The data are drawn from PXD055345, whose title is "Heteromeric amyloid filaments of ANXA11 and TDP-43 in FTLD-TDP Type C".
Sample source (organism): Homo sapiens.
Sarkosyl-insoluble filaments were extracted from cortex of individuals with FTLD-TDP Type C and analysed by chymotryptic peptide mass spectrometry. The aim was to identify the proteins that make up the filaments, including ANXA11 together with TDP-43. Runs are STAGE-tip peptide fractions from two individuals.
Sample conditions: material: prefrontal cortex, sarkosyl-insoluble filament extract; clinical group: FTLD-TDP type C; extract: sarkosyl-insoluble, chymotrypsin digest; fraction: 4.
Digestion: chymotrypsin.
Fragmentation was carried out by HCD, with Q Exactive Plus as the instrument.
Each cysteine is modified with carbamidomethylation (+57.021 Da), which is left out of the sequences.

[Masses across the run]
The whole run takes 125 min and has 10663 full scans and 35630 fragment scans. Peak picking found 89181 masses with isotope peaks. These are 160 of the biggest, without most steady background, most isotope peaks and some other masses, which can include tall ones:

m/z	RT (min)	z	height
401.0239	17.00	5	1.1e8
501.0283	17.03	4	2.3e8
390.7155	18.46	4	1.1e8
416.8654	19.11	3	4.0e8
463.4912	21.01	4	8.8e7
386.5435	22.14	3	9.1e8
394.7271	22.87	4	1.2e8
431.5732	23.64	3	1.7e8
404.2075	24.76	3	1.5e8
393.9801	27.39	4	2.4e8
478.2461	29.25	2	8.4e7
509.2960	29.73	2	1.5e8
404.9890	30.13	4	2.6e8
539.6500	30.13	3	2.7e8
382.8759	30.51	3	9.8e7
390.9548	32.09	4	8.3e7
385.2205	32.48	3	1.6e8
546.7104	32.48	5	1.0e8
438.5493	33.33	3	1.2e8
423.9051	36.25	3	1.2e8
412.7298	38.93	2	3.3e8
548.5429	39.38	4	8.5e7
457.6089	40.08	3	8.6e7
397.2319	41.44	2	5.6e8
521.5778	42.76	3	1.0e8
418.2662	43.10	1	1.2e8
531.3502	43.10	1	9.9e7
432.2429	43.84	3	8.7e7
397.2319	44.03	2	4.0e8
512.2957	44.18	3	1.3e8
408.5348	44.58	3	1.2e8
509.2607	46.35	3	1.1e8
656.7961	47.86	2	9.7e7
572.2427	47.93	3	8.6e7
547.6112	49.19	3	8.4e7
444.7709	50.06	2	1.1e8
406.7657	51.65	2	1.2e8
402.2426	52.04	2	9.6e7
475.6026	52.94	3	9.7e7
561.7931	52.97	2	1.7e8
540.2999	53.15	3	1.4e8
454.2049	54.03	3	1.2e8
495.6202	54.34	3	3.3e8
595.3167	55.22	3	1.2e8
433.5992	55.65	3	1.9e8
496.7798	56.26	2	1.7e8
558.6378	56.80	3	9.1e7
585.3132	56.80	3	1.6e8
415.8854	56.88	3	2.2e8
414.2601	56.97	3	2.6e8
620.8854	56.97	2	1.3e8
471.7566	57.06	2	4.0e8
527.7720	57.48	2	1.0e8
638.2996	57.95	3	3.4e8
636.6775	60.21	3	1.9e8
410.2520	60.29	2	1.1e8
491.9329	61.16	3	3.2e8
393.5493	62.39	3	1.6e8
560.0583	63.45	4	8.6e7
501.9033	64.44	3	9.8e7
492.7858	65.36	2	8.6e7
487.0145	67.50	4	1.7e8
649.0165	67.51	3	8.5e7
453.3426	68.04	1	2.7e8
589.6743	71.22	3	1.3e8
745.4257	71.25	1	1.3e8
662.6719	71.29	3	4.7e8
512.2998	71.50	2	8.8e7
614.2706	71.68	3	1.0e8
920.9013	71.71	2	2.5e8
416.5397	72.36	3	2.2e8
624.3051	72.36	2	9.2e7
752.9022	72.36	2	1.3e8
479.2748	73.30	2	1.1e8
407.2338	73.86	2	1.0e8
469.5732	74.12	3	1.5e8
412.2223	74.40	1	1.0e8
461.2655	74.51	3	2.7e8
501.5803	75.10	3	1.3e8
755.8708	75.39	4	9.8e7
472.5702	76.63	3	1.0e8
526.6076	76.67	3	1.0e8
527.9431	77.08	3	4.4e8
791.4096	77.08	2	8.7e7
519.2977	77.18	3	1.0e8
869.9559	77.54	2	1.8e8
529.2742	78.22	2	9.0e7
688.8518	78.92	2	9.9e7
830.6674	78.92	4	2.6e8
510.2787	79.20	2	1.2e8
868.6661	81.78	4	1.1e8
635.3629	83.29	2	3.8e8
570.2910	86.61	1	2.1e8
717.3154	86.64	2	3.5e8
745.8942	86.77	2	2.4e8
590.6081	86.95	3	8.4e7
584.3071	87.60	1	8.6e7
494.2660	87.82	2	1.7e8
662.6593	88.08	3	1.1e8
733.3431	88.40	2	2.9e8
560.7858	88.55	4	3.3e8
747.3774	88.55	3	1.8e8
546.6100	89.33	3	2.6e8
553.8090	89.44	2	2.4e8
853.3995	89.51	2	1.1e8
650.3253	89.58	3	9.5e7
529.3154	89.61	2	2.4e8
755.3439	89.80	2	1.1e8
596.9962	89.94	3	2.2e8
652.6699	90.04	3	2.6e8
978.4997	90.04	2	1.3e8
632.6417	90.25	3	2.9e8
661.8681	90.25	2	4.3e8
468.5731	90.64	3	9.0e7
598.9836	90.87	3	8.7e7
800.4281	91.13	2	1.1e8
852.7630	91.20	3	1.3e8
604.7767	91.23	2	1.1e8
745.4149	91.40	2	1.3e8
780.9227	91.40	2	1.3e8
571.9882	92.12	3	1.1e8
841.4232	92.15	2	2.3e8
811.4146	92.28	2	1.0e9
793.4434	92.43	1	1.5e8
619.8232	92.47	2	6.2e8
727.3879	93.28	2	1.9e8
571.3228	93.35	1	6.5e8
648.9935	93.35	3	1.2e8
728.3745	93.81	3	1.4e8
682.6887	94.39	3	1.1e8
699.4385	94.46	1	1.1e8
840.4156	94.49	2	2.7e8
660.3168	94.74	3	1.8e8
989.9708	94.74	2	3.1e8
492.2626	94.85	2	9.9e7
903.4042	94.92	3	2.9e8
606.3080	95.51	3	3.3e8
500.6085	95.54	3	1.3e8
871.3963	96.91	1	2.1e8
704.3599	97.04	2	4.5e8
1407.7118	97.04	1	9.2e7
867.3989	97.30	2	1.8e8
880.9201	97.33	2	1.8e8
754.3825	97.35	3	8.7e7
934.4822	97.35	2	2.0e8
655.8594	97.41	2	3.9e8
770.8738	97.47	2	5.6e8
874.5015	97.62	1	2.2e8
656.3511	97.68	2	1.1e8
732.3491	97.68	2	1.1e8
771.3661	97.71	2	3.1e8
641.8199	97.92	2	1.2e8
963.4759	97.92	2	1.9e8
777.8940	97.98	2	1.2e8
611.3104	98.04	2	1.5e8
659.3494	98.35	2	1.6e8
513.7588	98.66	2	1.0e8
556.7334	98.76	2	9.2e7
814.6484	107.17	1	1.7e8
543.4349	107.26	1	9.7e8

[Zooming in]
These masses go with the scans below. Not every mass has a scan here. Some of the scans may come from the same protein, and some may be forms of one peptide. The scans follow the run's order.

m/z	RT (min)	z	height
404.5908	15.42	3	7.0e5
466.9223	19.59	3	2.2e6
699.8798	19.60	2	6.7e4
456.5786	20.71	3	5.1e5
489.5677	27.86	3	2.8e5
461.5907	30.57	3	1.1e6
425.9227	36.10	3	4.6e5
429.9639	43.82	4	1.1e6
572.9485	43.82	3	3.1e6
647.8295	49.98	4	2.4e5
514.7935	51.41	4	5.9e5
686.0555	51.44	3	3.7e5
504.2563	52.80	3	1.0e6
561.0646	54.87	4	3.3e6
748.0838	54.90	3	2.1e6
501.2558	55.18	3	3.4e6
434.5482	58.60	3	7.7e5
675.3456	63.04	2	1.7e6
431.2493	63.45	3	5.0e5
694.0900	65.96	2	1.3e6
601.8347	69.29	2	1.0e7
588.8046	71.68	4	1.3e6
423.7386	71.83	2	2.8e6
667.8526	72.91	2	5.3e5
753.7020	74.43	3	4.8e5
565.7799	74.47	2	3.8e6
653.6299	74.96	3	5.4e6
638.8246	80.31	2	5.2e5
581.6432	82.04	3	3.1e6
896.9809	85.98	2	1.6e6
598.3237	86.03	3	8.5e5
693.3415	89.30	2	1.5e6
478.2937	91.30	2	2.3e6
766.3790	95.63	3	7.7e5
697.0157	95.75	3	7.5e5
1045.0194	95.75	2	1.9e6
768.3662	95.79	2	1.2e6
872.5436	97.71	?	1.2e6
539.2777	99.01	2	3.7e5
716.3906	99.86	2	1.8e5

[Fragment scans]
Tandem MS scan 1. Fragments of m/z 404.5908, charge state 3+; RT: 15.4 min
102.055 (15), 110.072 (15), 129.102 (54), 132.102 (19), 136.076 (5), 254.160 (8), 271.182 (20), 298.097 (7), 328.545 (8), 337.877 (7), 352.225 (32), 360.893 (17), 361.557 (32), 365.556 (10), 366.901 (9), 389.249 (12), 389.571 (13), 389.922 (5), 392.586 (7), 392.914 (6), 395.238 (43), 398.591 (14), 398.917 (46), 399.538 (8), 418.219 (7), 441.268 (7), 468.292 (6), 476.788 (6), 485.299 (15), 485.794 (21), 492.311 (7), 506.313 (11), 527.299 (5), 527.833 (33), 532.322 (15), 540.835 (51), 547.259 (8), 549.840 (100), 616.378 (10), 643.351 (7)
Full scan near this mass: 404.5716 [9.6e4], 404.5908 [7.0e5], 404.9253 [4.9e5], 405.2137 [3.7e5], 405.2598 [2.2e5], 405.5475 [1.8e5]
Interpreted peaks:
132.102: y1
616.378: y5
254.160: b2
468.292: b4
441.268: b7^2+
476.788: b8^2+
540.835: b9^2+
532.322: b9-NH3^2+
398.591: precursor-H2O^3+
398.917: precursor-NH3^3+
102.055: imm E
Putative peptide: PRLTKERAKL [almost certain, 99%]

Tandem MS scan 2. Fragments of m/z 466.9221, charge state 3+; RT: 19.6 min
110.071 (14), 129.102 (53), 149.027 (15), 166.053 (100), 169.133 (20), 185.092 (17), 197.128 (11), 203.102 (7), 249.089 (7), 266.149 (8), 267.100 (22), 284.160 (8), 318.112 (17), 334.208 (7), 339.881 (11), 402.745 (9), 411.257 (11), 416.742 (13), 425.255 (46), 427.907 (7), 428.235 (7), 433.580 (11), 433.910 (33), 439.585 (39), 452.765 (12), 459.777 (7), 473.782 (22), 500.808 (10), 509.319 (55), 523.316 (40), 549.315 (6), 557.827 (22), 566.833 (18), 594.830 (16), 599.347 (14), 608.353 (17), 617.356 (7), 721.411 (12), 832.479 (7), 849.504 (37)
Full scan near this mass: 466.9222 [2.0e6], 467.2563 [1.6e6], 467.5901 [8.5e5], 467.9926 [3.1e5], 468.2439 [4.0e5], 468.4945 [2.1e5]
Interpreted peaks:
166.053: y1
267.100: y2
849.504: b7
425.255: b7^2+
473.782: b8^2+
523.316: b9^2+
566.833: b10^2+
617.356: b11^2+
203.102: y2-CH4SO
249.089: y2-H2O
832.479: b7-NH3
416.742: b7-NH3^2+
557.827: b10-H2O^2+
608.353: b11-H2O^2+
169.133: int. PV-CO
197.128: int. PV
266.149: int. PVS-H2O
284.160: int. PVS
110.071: imm H
Putative peptide: KNLSRIHPVSTM[Oxidation] [highly likely, 90%]

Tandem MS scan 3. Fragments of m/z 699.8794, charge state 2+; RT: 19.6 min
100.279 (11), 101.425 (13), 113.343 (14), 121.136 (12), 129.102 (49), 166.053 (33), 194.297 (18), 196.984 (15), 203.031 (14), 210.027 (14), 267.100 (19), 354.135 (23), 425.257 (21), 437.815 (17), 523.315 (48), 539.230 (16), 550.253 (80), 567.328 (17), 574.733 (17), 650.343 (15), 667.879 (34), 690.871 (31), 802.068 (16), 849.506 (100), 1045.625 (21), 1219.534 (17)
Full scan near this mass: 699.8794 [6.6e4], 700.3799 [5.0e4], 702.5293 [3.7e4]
Same neutral mass as scan 2, at another charge and at about the same time. Recurring here: that scan's b7, b7^2+, b9^2+, y1 and y2.
Interpreted peaks:
166.053: y1
267.100: y2
354.135: y3
550.253: y5
849.506: b7
425.257: b7^2+
1045.625: b9
523.315: b9^2+
667.879: precursor-CH4SO^2+
690.871: precursor-H2O^2+
Putative peptide: KNLSRIHPVSTM[Oxidation] [highly likely, 90%]

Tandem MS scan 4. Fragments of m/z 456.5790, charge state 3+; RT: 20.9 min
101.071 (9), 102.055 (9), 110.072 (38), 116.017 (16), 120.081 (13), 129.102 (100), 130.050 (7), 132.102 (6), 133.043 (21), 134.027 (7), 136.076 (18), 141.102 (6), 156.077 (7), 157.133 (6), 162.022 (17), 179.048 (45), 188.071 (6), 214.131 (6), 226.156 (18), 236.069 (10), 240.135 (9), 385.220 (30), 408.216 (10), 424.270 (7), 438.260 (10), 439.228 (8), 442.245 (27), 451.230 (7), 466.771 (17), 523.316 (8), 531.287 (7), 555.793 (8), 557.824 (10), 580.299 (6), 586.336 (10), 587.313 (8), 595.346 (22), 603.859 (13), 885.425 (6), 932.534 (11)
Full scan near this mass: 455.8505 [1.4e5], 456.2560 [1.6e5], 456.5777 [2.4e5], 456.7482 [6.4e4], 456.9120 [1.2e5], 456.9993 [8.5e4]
Interpreted peaks:
179.048: y1
236.069: y2
885.425: y8
555.793: y10^2+
438.260: b8^2+
523.316: b10^2+
595.346: b12^2+
240.135: b3-H2O
557.824: b11-H2O^2+
586.336: b12-H2O^2+
110.072: imm H
133.043: imm C(cam)
Putative peptide: SGLPKHRVIGSGC [almost certain, 98%]

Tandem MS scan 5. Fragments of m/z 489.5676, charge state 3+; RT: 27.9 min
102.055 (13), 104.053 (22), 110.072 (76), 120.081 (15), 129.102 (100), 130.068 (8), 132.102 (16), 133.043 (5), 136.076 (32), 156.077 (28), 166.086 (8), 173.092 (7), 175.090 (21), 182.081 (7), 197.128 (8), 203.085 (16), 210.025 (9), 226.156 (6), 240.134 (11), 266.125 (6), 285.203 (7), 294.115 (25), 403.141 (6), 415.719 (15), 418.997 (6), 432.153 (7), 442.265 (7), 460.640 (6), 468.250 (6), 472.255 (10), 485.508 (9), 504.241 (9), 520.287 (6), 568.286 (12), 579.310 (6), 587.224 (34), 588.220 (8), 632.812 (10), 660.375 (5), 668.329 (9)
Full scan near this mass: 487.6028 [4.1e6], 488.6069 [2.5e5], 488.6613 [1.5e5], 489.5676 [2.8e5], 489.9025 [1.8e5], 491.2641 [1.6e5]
Interpreted peaks:
156.077: y1
403.141: y3
587.224: y5
294.115: y5^2+
504.241: y9^2+
568.286: y10^2+
632.812: y11^2+
668.329: y12^2+
203.085: b2
175.090: a2
432.153: int. PSSC
442.265: int. AEKL
102.055: imm E
104.053: imm M
110.072: imm H
133.043: imm C(cam)
Putative peptide: MAEKLGIHPSSCH [almost certain, 99%]

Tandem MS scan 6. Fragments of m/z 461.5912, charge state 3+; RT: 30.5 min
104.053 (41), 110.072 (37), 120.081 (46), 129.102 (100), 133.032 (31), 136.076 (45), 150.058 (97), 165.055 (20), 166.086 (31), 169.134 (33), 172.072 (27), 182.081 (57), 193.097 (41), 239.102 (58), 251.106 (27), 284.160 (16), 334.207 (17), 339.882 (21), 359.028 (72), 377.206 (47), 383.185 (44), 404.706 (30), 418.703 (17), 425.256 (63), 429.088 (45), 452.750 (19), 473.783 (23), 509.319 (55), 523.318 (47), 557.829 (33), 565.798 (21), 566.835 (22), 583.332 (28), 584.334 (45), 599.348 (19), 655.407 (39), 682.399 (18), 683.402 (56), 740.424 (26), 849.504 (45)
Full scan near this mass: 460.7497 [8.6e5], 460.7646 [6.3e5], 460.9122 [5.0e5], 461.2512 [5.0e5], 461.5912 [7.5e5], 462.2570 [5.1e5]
Relative to scan 3, the neutral mass is about 15.99 Da lighter. The peaks in common include scan 3's b7, b7^2+ and b9^2+. Moved by the same mass: that scan's y1 to 150.058, y2 to 251.106.
Interpreted peaks:
150.058: y1
251.106: y2
849.504: b7
425.256: b7^2+
473.783: b8^2+
523.318: b9^2+
566.835: b10^2+
557.829: b10-H2O^2+
284.160: int. PVS
104.053: imm M
110.072: imm H
Putative peptide: KNLSRIHPVSTM [highly likely, 90%]

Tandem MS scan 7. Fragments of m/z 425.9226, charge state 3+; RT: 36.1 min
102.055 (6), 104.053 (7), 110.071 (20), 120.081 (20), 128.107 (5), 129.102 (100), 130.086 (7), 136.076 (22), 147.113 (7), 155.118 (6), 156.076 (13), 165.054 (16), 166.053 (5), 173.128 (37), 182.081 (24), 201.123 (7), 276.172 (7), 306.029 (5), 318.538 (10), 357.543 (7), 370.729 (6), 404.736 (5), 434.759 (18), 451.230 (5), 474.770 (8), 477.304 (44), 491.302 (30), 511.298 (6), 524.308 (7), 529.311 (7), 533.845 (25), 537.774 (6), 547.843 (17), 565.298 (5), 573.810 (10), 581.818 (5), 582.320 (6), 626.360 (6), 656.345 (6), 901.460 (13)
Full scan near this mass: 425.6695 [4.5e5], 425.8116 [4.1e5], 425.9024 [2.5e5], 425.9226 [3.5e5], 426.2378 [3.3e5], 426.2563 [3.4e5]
Interpreted peaks:
182.081: y1
370.729: b6^2+
434.759: b7^2+
491.302: b8^2+
547.843: b9^2+
136.076: imm Y
Putative peptide: KRLARDQLIY [highly likely, 90%]

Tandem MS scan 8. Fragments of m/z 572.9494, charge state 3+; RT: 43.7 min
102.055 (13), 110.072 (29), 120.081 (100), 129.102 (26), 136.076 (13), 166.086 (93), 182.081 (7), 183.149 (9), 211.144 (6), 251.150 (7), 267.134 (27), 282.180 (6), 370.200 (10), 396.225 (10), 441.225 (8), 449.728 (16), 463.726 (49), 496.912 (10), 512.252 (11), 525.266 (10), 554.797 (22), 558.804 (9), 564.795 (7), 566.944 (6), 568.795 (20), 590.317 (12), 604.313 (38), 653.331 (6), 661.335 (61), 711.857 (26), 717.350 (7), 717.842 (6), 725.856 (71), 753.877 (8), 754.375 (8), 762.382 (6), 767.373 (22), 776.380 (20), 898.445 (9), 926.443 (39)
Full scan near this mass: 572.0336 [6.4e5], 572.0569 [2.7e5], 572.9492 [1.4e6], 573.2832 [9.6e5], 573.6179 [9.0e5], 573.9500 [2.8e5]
Interpreted peaks:
166.086: y1
267.134: y2
926.443: b7
463.726: b7^2+
512.252: b8^2+
568.795: b9^2+
604.313: b10^2+
661.335: b11^2+
725.856: b12^2+
776.380: b13^2+
767.373: b13-H2O^2+
898.445: a7
566.944: precursor-H2O^3+
183.149: int. PL-CO
211.144: int. PL
251.150: int. LH
282.180: int. PLA
396.225: int. PLAN
525.266: int. PLANE
102.055: imm E
110.072: imm H
120.081: imm F
Putative peptide: RCAKCLHPLANETF [almost certain, 99%]

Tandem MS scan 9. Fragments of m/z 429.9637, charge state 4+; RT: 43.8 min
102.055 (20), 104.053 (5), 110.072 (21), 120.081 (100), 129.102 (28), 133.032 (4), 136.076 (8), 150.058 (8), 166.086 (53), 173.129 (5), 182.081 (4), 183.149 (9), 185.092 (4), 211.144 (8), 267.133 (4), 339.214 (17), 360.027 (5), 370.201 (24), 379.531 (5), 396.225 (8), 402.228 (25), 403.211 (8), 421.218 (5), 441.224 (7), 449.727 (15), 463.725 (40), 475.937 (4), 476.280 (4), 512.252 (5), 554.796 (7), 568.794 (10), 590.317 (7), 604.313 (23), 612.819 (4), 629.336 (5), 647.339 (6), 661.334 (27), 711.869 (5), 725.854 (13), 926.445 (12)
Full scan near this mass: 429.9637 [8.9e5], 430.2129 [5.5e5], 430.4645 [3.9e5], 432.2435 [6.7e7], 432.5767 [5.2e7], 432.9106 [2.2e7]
Same neutral mass as scan 8, in a different charge state and at about the same time. Recurring here: scan 8's b7^2+, b8^2+, b9^2+, b10^2+, b11^2+, b12^2+, y1 and y2.
Interpreted peaks:
166.086: y1
267.133: y2
926.445: b7
463.725: b7^2+
512.252: b8^2+
568.794: b9^2+
379.531: b9^3+
604.313: b10^2+
403.211: b10^3+
661.334: b11^2+
441.224: b11^3+
725.854: b12^2+
183.149: int. PL-CO
211.144: int. PL
396.225: int. PLAN
102.055: imm E
110.072: imm H
120.081: imm F
Putative peptide: RCAKCLHPLANETF [almost certain, 99%]

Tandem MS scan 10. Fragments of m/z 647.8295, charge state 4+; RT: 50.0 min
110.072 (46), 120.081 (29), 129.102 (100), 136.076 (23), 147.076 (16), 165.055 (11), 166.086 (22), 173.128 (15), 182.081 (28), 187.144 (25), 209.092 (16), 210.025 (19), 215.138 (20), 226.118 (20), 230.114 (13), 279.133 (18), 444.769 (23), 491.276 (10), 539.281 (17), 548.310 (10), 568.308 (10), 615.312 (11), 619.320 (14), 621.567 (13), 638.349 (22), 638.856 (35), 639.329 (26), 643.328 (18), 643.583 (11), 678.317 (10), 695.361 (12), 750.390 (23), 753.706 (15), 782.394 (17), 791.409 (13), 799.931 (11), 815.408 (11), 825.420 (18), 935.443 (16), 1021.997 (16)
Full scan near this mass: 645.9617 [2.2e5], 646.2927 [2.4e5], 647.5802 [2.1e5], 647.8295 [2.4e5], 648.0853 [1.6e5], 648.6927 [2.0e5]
Interpreted peaks: no ion series assigned
Putative peptide: none found

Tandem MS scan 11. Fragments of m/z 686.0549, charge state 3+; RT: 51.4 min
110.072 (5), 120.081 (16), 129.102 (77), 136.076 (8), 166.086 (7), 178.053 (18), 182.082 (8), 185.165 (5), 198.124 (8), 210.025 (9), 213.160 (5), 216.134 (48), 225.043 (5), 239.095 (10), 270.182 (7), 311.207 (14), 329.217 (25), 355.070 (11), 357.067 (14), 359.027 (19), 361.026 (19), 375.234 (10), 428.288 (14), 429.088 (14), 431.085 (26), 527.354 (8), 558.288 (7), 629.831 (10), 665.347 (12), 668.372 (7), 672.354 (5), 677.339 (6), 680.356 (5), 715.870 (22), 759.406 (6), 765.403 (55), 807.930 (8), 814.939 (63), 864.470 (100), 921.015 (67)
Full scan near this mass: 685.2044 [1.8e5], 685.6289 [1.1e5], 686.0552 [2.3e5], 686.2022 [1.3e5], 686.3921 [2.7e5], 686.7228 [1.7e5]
Interpreted peaks:
375.234: y3
629.831: y11^2+
665.347: y12^2+
715.870: y13^2+
765.403: y14^2+
814.939: y15^2+
864.470: y16^2+
921.015: y17^2+
216.134: b2
329.217: b3
428.288: b4
527.354: b5
198.124: b2-H2O
311.207: b3-H2O
185.165: int. IV-CO
213.160: int. IV
Putative peptide: SKIVVVTAGVRQQEGESRL [highly likely, 90%]

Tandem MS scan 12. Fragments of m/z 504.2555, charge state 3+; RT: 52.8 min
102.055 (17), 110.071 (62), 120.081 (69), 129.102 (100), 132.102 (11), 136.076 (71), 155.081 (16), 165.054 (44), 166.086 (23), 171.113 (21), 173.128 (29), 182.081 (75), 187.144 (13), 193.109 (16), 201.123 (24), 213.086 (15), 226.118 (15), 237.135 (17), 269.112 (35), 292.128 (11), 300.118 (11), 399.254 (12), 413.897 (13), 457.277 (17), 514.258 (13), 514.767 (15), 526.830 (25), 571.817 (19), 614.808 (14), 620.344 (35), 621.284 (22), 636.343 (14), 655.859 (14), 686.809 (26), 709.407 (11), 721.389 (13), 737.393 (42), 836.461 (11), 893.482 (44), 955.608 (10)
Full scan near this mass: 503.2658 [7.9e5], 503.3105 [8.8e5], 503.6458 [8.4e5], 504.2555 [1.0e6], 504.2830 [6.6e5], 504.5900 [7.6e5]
Interpreted peaks:
182.081: y1
269.112: y2
721.389: y7
514.258: b5
226.118: b2-NH3
102.055: imm E
120.081: imm F
136.076: imm Y
Putative peptide: KNPSSFEGKGPLSY [highly likely, 90%]

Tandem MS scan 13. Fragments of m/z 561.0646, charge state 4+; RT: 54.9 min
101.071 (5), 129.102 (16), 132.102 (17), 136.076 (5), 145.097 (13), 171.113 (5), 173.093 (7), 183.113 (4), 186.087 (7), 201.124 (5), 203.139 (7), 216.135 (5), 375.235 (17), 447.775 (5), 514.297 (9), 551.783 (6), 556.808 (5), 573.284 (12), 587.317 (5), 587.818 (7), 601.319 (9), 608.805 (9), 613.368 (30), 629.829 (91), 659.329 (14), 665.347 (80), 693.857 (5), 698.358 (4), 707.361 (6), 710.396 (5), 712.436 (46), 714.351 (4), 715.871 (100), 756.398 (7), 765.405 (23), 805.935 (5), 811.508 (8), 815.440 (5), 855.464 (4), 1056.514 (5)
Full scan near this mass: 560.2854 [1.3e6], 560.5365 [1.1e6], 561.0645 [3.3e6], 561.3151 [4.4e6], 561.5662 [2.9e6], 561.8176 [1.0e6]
Compared with scan 11, the neutral mass is about 185.09 Da heavier. Shared peaks include scan 11's y3, y11^2+, y12^2+, y13^2+ and y14^2+. Shifted by that mass: scan 11's b3 to 514.297 (b5 here), b4 to 613.368 (b6 here), b5 to 712.436 (b7 here).
Interpreted peaks:
132.102: y1
375.235: y3
551.783: y9^2+
601.319: y10^2+
629.829: y11^2+
665.347: y12^2+
715.871: y13^2+
765.405: y14^2+
186.087: b2
514.297: b5
613.368: b6
712.436: b7
811.508: b8
707.361: y13-NH3^2+
756.398: y14-H2O^2+
805.935: y15-H2O^2+
855.464: y16-H2O^2+
447.775: b9-H2O^2+
556.808: precursor-NH3^4+
145.097: int. TA-CO
173.093: int. TA
183.113: int. VT-H2O
201.124: int. VT
216.135: int. SK
101.071: imm Q
Putative peptide: ANSKIVVVTAGVRQQEGESRL [almost certain, 99%]

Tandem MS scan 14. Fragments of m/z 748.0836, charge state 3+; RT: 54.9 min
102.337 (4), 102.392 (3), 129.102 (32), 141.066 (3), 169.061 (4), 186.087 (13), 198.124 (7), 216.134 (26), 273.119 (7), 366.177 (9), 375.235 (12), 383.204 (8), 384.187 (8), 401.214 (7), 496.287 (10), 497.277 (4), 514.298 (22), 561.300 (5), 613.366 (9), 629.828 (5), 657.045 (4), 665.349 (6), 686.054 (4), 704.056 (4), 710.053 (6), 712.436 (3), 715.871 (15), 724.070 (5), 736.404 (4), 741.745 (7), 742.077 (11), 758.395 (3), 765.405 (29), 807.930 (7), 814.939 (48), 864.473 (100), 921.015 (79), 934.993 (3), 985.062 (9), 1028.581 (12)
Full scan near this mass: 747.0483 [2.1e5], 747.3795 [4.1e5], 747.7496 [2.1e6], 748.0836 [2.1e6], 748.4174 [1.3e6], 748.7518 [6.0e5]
Interpreted peaks: no ion series assigned
Putative peptide: none found

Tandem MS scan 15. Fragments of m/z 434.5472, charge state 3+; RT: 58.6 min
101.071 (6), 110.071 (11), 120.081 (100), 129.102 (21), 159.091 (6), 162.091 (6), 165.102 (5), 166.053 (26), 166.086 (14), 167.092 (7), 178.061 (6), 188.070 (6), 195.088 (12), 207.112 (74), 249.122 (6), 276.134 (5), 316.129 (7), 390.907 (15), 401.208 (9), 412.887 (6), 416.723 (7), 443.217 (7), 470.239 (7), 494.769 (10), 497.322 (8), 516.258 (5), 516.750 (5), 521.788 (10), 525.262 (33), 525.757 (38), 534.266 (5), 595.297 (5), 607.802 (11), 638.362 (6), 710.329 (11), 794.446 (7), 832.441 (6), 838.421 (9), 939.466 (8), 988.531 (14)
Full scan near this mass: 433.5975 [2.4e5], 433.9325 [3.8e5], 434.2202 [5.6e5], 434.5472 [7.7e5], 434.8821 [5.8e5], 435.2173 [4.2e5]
Interpreted peaks:
166.086: y1
595.297: y4
710.329: y5
838.421: y6
939.466: y7
470.239: y7^2+
534.266: y8^2+
607.802: y9^2+
525.262: y8-H2O^2+
525.757: y8-NH3^2+
207.112: a2
276.134: int. FQ
101.071: imm Q
120.081: imm F
Putative peptide: SFQTKDRLCF [almost certain, 99%]

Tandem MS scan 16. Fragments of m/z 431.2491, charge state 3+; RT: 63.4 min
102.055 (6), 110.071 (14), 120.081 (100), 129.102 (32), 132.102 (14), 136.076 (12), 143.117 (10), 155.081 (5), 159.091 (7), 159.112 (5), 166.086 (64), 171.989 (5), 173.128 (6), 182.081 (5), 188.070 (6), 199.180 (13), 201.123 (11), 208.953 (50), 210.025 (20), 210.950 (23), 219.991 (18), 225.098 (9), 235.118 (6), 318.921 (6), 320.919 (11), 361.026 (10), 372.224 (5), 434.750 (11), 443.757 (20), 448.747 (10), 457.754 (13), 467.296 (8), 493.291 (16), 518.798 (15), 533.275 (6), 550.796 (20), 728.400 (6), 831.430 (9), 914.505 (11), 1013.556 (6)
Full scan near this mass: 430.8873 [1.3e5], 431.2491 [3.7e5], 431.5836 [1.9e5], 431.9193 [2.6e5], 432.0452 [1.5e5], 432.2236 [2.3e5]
Interpreted peaks:
166.086: y1
728.400: b6
914.505: b8
457.754: b8^2+
1013.556: b9
448.747: b8-H2O^2+
120.081: imm F
Putative peptide: IRKNTDSVVIF [highly likely, 85%]

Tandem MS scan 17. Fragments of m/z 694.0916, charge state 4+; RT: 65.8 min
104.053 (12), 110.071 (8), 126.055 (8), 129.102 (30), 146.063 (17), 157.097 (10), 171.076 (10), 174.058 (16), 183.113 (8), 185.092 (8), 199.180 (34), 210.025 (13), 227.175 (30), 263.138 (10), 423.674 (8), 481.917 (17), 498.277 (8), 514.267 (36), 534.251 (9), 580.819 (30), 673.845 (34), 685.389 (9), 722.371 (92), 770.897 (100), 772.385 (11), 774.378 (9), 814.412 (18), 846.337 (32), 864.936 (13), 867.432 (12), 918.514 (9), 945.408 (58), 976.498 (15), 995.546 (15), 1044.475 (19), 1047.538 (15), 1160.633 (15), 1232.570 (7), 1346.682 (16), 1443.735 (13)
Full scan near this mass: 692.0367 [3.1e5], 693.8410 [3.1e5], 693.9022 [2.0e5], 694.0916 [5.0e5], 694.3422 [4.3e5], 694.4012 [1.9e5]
Interpreted peaks: no ion series assigned
Putative peptide: unknown

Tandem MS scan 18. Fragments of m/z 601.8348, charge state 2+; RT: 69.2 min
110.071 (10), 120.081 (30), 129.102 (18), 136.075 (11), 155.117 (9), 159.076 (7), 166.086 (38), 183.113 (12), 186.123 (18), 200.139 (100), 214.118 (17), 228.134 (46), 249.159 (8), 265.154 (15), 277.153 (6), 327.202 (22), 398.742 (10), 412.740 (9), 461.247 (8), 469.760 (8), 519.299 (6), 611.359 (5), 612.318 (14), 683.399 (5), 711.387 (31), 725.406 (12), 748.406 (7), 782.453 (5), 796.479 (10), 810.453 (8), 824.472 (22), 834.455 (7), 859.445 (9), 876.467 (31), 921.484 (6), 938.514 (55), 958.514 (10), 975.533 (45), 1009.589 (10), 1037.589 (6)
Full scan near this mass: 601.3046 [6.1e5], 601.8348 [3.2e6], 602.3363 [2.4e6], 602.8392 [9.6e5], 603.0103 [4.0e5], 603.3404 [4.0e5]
Interpreted peaks:
166.086: y1
265.154: y2
748.406: y6
876.467: y7
975.533: y8
228.134: b2
327.202: b3
611.359: b5
725.406: b6
824.472: b7
412.740: b7^2+
938.514: b8
469.760: b8^2+
1037.589: b9
519.299: b9^2+
859.445: y7-NH3
958.514: y8-NH3
921.484: b8-NH3
200.139: a2
796.479: a7
1009.589: a9
186.123: int. NV-CO
214.118: int. NV
120.081: imm F
Putative peptide: NLVQRNVNVF [almost certain, 99%]

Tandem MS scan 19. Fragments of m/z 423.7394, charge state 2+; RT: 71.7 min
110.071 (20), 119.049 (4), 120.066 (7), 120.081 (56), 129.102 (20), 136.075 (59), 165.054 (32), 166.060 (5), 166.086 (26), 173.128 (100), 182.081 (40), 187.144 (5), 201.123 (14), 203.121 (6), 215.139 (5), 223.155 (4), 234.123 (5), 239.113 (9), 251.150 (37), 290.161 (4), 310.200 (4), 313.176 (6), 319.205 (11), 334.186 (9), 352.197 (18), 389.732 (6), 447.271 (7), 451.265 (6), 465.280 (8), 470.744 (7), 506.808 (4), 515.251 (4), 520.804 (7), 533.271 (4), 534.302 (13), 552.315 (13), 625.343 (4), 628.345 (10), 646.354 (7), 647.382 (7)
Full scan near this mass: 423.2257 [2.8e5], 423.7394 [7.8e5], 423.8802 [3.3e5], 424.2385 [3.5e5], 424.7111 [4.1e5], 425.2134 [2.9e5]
Interpreted peaks:
182.081: y1
533.271: y4
646.354: y5
201.123: b2
451.265: b4
552.315: b5
628.345: y5-H2O
534.302: b5-H2O
647.382: b6-H2O
173.128: a2
187.144: int. TL-CO
215.139: int. TL
223.155: int. LH-CO
239.113: int. HT
251.150: int. LH
334.186: int. LHT-H2O
352.197: int. LHT
465.280: int. LLHT
110.071: imm H
136.075: imm Y
Putative peptide: SLLHTLY [highly likely, 90%]

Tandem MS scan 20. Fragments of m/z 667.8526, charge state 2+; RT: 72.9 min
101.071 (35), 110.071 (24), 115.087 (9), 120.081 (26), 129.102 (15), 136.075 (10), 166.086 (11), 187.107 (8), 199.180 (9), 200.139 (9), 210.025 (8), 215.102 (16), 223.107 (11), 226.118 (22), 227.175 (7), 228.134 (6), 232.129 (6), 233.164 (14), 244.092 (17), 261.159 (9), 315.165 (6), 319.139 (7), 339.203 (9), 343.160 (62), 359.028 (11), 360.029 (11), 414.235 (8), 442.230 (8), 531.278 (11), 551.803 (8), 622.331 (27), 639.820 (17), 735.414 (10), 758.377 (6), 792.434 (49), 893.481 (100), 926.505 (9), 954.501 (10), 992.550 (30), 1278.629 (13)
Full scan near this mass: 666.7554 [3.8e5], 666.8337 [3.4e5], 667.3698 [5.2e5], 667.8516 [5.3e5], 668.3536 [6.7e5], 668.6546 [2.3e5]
Interpreted peaks:
166.086: y1
223.107: y2
622.331: y6
735.414: y7
792.434: y8
893.481: y9
992.550: y10
215.102: b2
343.160: b3
442.230: b4
551.803: y11-H2O^2+
187.107: a2
315.165: a3
414.235: a4
200.139: int. QV-CO
228.134: int. QV
244.092: int. DQ
101.071: imm Q
120.081: imm F
Putative peptide: VDQVTGISRGVGF [highly likely, 90%]

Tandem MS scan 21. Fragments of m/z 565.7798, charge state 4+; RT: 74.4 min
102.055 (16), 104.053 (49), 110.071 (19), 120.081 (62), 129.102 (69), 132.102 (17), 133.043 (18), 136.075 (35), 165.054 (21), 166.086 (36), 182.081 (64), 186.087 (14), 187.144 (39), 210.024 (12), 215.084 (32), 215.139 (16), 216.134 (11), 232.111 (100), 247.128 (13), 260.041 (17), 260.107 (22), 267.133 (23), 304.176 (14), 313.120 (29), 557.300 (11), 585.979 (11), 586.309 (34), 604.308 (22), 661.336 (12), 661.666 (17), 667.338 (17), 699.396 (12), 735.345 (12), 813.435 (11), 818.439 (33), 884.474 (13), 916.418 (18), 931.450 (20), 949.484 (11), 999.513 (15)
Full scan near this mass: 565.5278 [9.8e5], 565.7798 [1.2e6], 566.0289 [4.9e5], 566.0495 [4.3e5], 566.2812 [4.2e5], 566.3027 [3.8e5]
Interpreted peaks:
166.086: y1
267.133: y2
557.300: y9^2+
585.979: y15^3+
667.338: y17^3+
260.107: b2
133.043: a1
232.111: a2
102.055: imm E
120.081: imm F
586.309: y15^3+ iso1
Putative peptide: CVEDSKDVNVNFEKSKLTF isolated at M+1 [highly likely, 90%]

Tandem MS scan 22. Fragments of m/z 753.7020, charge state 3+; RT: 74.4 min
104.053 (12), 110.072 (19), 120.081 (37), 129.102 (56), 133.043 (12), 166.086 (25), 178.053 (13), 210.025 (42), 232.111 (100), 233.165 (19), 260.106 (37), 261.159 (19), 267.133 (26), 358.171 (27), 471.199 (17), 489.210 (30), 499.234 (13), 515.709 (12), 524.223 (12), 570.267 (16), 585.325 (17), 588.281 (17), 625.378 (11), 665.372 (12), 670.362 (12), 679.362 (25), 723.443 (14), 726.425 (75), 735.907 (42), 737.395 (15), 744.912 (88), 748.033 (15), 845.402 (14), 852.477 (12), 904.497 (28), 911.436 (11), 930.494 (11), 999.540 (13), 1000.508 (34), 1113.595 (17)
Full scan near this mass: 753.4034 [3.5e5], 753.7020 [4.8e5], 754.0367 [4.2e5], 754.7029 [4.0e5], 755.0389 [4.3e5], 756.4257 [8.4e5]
Interpreted peaks:
166.086: y1
267.133: y2
723.443: y6
852.477: y7
999.540: y8
1113.595: y9
1000.508: y17^2+
260.106: b2
524.223: b9^2+
515.709: b9-NH3^2+
133.043: a1
232.111: a2
748.033: precursor-NH3^3+
120.081: imm F
Putative peptide: CVEDSKDVNVNFEKSKLTF [highly likely, 90%]

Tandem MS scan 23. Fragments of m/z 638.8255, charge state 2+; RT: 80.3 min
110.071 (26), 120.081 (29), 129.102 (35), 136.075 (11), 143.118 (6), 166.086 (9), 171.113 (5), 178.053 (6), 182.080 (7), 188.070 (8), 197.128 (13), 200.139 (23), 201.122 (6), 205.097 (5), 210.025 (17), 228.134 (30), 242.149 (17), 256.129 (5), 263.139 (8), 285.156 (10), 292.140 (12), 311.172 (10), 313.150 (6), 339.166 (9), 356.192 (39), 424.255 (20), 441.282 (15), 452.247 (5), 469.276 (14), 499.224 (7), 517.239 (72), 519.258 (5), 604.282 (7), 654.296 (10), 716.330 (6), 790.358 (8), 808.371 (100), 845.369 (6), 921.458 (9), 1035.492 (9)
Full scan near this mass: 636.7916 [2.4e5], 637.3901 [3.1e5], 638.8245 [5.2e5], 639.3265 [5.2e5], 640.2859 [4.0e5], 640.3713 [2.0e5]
Interpreted peaks:
205.097: y1
517.239: y5
654.296: y6
808.371: y8
921.458: y9
1035.492: y10
242.149: b3
356.192: b4
469.276: b5
499.224: y5-H2O
790.358: y8-H2O
339.166: b4-NH3
452.247: b5-NH3
441.282: a5
143.118: int. GI-CO
171.113: int. GI
200.139: int. IN-CO
228.134: int. IN
256.129: int. PGT
285.156: int. GIN
292.140: int. PGH
313.150: int. PGTG
110.071: imm H
Putative peptide: AGINIPGHPGTGW [almost certain, 99%]

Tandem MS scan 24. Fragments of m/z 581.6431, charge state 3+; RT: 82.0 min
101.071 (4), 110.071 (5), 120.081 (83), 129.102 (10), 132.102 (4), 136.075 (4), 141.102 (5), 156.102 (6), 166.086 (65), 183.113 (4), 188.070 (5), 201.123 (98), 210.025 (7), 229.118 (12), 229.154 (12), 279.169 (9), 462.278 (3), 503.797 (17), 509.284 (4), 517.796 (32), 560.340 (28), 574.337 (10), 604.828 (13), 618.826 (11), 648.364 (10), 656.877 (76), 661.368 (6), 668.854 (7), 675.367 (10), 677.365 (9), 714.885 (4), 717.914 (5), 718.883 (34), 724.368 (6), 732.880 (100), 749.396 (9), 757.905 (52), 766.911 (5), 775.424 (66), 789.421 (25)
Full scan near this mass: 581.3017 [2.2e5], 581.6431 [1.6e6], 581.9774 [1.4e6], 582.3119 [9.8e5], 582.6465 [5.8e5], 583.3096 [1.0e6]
Interpreted peaks:
166.086: y1
279.169: y2
656.877: y11^2+
757.905: y13^2+
229.118: b2
668.854: b12^2+
732.880: b13^2+
789.421: b14^2+
648.364: y11-NH3^2+
749.396: y13-NH3^2+
724.368: b13-NH3^2+
201.123: a2
101.071: imm Q
120.081: imm F
Putative peptide: DISDPQRPRLTGQLF [highly likely, 90%]

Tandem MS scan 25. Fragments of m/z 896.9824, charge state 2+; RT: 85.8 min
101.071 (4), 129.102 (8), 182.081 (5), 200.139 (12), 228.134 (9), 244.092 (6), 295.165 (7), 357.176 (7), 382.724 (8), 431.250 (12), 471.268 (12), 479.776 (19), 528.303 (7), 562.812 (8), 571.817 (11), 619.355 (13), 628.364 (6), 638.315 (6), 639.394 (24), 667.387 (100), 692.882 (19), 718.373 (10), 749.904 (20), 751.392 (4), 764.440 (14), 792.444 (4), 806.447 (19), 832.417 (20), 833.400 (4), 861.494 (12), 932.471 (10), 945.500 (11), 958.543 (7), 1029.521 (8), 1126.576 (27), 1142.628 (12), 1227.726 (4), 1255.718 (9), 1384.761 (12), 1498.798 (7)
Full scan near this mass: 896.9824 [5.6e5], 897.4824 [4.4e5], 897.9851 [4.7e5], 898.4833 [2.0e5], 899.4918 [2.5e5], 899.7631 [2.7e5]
Interpreted peaks:
182.081: y1
295.165: y2
932.471: y8
1029.521: y9
1126.576: y10
471.268: b4
667.387: b6
764.440: b7
861.494: b8
431.250: b8^2+
958.543: b9
479.776: b9^2+
528.303: b10^2+
1142.628: b11
571.817: b11^2+
1255.718: b12
628.364: b12^2+
1384.761: b13
692.882: b13^2+
1498.798: b14
749.904: b14^2+
806.447: b15^2+
562.812: b11-H2O^2+
619.355: b12-H2O^2+
639.394: a6
1227.726: a12
200.139: int. VQ-CO
228.134: int. VQ
244.092: int. EN
357.176: int. LEN
638.315: int. PPSLEN
101.071: imm Q
Putative peptide: SVQRPVPPPPSLENIY [almost certain, 99%]

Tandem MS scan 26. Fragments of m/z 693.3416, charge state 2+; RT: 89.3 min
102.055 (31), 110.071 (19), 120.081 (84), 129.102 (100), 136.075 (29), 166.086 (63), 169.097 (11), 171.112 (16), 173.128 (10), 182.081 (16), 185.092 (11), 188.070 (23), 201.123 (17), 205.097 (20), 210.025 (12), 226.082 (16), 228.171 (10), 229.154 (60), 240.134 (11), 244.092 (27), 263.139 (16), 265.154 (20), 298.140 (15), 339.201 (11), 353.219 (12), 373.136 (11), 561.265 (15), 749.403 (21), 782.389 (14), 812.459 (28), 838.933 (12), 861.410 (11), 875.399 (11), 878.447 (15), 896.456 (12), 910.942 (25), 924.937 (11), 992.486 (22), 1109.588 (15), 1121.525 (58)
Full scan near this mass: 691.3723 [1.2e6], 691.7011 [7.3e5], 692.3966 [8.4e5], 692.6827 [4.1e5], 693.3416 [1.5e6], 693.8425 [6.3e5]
Interpreted peaks:
166.086: y1
265.154: y2
228.171: b2
749.403: b7
878.447: b8
992.486: b9
1121.525: b10
561.265: b10^2+
861.410: b8-NH3
373.136: int. ENE
102.055: imm E
120.081: imm F
136.075: imm Y
Putative peptide: VKGMYGIENEVF [almost certain, 99%]

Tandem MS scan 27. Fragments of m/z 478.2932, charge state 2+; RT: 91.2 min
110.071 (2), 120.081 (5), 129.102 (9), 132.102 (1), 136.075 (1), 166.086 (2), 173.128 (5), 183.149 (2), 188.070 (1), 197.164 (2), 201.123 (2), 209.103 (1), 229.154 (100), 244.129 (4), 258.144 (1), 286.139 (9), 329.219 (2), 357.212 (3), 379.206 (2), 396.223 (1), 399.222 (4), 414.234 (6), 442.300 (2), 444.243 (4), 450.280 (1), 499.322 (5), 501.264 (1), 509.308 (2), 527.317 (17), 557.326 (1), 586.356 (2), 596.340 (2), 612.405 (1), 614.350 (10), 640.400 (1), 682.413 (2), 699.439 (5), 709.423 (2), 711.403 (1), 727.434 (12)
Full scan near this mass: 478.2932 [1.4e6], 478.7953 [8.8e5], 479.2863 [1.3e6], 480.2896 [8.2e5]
Interpreted peaks:
132.102: y1
229.154: y2
201.123: b2
329.219: b3
444.243: b4
501.264: b5
614.350: b6
727.434: b7
596.340: b6-H2O
709.423: b7-H2O
173.128: a2
586.356: a6
699.439: a7
244.129: int. KD
286.139: int. DGL
357.212: int. LKD
399.222: int. DGLI
414.234: int. LKDG
Putative peptide: SLKDGLIPL [almost certain, 98%]

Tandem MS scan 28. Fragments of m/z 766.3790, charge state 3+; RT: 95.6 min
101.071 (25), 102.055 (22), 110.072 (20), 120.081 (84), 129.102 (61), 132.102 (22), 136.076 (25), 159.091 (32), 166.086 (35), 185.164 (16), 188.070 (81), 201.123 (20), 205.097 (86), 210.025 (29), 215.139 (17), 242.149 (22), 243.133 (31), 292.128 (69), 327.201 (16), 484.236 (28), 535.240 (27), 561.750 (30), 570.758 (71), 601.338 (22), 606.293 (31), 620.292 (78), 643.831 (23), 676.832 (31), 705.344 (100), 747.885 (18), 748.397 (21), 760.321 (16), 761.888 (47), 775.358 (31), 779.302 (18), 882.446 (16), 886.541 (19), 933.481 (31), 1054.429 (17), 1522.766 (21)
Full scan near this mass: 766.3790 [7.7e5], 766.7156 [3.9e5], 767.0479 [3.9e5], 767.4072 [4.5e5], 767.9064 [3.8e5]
Interpreted peaks:
205.097: y1
292.128: y2
775.358: y7
760.321: b6
535.240: b9^2+
570.758: b10^2+
620.292: b11^2+
676.832: b12^2+
705.344: b13^2+
1522.766: b14
761.888: b14^2+
882.446: b17^2+
120.081: b2-NH3^2+
561.750: b10-H2O^2+
215.139: int. LE-CO
243.133: int. LE
484.236: int. PSGLE
102.055: imm E
110.072: imm H
159.091: imm W
Putative peptide: RVEMEDAHTAVIGLPSGLESW [almost certain, 99%]

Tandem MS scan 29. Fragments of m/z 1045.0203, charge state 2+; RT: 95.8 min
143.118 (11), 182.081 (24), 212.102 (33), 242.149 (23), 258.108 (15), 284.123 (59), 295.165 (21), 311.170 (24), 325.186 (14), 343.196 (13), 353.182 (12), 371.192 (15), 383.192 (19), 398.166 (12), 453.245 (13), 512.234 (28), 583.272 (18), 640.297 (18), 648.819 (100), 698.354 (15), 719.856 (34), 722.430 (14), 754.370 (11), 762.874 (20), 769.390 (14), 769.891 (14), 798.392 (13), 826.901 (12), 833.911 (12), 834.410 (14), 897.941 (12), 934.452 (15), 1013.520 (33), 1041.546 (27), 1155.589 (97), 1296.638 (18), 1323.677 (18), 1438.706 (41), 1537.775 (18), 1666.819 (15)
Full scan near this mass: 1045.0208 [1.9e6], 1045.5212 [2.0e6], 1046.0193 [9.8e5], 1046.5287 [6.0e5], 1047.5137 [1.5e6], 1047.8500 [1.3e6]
Interpreted peaks:
182.081: y1
295.165: y2
934.452: y9
453.245: b5
722.430: b7
1041.546: b10
1155.589: b11
1323.677: b13
1438.706: b14
719.856: b14^2+
1537.775: b15
769.390: b15^2+
1666.819: b16
833.911: b16^2+
897.941: b18^2+
242.149: int. AGL
258.108: int. EAG
284.123: int. PAD
311.170: int. PNV
371.192: int. EAGL
383.192: int. PADV
398.166: int. NPAD
512.234: int. PADVE
583.272: int. PADVEA
769.891: b15^2+ iso1
834.410: b16^2+ iso1
Putative peptide: AAPNVLRDGFNPADVEAGLY [almost certain, 99%]

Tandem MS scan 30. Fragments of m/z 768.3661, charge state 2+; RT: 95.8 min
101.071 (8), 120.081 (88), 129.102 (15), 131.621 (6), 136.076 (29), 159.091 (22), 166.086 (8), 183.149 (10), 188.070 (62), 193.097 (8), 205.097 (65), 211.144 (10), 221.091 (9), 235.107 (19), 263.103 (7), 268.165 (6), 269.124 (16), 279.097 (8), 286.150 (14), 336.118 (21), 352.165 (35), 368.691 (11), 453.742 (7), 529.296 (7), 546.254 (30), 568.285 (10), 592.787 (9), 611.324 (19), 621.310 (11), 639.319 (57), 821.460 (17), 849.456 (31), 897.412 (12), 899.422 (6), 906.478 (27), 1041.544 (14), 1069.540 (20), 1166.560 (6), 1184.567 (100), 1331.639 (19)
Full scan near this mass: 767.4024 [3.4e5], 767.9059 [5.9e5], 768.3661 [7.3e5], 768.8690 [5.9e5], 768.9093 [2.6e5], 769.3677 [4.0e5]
Interpreted peaks:
205.097: y1
352.165: y2
897.412: y7
286.150: b2
568.285: b6
639.319: b7
368.691: b8^2+
849.456: b9
906.478: b10
453.742: b10^2+
1069.540: b11
1184.567: b12
592.787: b12^2+
1331.639: b13
269.124: b2-NH3
621.310: b7-H2O
1166.560: b12-H2O
611.324: a7
821.460: a9
1041.544: a11
183.149: int. PL-CO
193.097: int. GY-CO
211.144: int. PL
221.091: int. GY
235.107: int. DF-CO
263.103: int. DF
268.165: int. PLG
279.097: int. YD
336.118: int. GYD
546.254: int. PLGYD
120.081: imm F
136.076: imm Y
159.091: imm W
Putative peptide: ERPGGAAPLGYDFW [almost certain, 99%]

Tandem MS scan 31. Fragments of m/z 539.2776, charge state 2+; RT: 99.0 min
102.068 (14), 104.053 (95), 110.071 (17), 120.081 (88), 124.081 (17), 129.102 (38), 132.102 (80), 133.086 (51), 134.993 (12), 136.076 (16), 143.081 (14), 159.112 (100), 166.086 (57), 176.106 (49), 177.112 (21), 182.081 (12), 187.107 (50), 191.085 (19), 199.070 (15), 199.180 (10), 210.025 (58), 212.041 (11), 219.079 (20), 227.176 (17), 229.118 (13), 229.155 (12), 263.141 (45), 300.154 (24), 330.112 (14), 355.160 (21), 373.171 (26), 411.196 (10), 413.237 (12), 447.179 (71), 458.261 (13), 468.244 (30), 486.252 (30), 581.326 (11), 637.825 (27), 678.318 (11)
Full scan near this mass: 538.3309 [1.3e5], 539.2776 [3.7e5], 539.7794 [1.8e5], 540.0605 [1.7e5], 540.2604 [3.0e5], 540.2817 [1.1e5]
Interpreted peaks:
132.102: y1
263.141: y2
187.107: b2
373.171: b4
486.252: b5
355.160: b4-H2O
468.244: b5-H2O
581.326: b6-H2O
159.112: a2
458.261: a5
300.154: int. ADL
413.237: int. ADLI
104.053: imm M
Putative peptide: SVADLIESML [almost certain, 99%]

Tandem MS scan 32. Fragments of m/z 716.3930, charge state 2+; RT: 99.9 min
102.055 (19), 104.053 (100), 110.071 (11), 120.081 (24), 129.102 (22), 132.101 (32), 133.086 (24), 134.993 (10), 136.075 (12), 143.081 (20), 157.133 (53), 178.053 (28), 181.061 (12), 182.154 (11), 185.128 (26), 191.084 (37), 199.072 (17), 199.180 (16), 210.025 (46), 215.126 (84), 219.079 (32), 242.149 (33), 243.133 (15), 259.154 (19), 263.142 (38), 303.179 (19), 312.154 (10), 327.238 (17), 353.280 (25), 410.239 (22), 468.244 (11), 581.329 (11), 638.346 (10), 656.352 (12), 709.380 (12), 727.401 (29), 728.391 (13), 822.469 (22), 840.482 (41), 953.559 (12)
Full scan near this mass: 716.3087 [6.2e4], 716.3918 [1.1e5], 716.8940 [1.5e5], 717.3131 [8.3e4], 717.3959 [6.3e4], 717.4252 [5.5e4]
Relative to scan 31, this peptide measures about 354.23 Da heavier. The peaks in common include that scan's y1 and y2. Moved by the same mass: scan 31's b4 to 727.401 (b8 here), b5 to 840.482 (b9 here).
Interpreted peaks:
132.101: y1
263.142: y2
185.128: b2
242.149: b3
727.401: b8
840.482: b9
953.559: b10
709.380: b8-H2O
822.469: b9-H2O
157.133: a2
102.055: imm E
104.053: imm M
Putative peptide: AIGLSVADLIESML [almost certain, 98%]

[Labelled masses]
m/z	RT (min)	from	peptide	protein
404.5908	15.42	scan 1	PRLTKERAKL	PTGES3
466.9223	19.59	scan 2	KNLSRIHPVSTM[Oxidation]	LDHB
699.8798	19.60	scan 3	KNLSRIHPVSTM[Oxidation]	LDHB
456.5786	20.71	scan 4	SGLPKHRVIGSGC	LDHB
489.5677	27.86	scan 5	MAEKLGIHPSSCH	LDHB
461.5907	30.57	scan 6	KNLSRIHPVSTM	LDHB
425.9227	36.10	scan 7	KRLARDQLIY	VPS33B
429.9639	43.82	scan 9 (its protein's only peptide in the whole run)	RCAKCLHPLANETF	FHL1 (rests on one peptide)
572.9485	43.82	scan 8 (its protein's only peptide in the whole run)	RCAKCLHPLANETF	FHL1 (rests on one peptide)
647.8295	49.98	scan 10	unknown	-
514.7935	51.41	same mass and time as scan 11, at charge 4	SKIVVVTAGVRQQEGESRL	LDHB
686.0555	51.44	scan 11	SKIVVVTAGVRQQEGESRL	LDHB
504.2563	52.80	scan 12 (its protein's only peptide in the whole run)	KNPSSFEGKGPLSY	SC5D (rests on one peptide)
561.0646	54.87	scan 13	ANSKIVVVTAGVRQQEGESRL	LDHB
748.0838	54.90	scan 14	unknown	-
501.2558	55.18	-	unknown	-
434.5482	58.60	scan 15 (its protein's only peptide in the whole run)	SFQTKDRLCF	AKT3 (rests on one peptide)
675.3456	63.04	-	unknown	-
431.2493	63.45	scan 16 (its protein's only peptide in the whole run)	IRKNTDSVVIF	ASNS (rests on one peptide)
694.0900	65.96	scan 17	unknown	-
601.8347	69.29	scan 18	NLVQRNVNVF	LDHB
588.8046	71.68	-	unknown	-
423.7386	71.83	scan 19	SLLHTLY	-
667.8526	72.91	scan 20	VDQVTGISRGVGF	ELAVL2
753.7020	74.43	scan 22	CVEDSKDVNVNFEKSKLTF	PTGES3
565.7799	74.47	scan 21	CVEDSKDVNVNFEKSKLTF isolated at M+1	PTGES3
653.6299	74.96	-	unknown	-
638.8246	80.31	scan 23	AGINIPGHPGTGW	ELAVL2
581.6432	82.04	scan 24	DISDPQRPRLTGQLF	SELENBP1
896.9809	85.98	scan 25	SVQRPVPPPPSLENIY	UNG
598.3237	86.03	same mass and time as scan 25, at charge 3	SVQRPVPPPPSLENIY	UNG
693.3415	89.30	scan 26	VKGMYGIENEVF	LDHB
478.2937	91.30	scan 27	SLKDGLIPL	SELENBP1
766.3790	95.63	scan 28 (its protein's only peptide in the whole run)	RVEMEDAHTAVIGLPSGLESW	PPM1A (rests on one peptide)
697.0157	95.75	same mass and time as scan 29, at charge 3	AAPNVLRDGFNPADVEAGLY	SELENBP1
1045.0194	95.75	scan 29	AAPNVLRDGFNPADVEAGLY	SELENBP1
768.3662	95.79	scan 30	ERPGGAAPLGYDFW	SELENBP1
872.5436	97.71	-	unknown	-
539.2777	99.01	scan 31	SVADLIESML	LDHB
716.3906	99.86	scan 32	AIGLSVADLIESML	LDHB

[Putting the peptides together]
- Scans 1, 21 and 22: 2 peptides of Prostaglandin E synthase 3 (PTGES3, Q15185). These scans cover residues 20-38 and 87-96 of its 160 residues.
- Scans 2, 3, 4, 5, 6, 11, 13, 18, 26, 31 and 32: 9 peptides of L-lactate dehydrogenase B chain (LDHB, P07195). These scans cover residues 88-118, 152-164, 175-187 and 252-289 of its 334 residues.
- Scans 20 and 23: 2 peptides of ELAV-like protein 2 (ELAVL2, Q12926). These scans cover residues 158-170 and 264-276 of its 359 residues.
- Scans 24, 27, 29 and 30: 4 peptides of Methanethiol oxidase (SELENBP1, Q13228). These scans cover residues 178-191, 205-224, 243-251 and 336-350 of its 472 residues.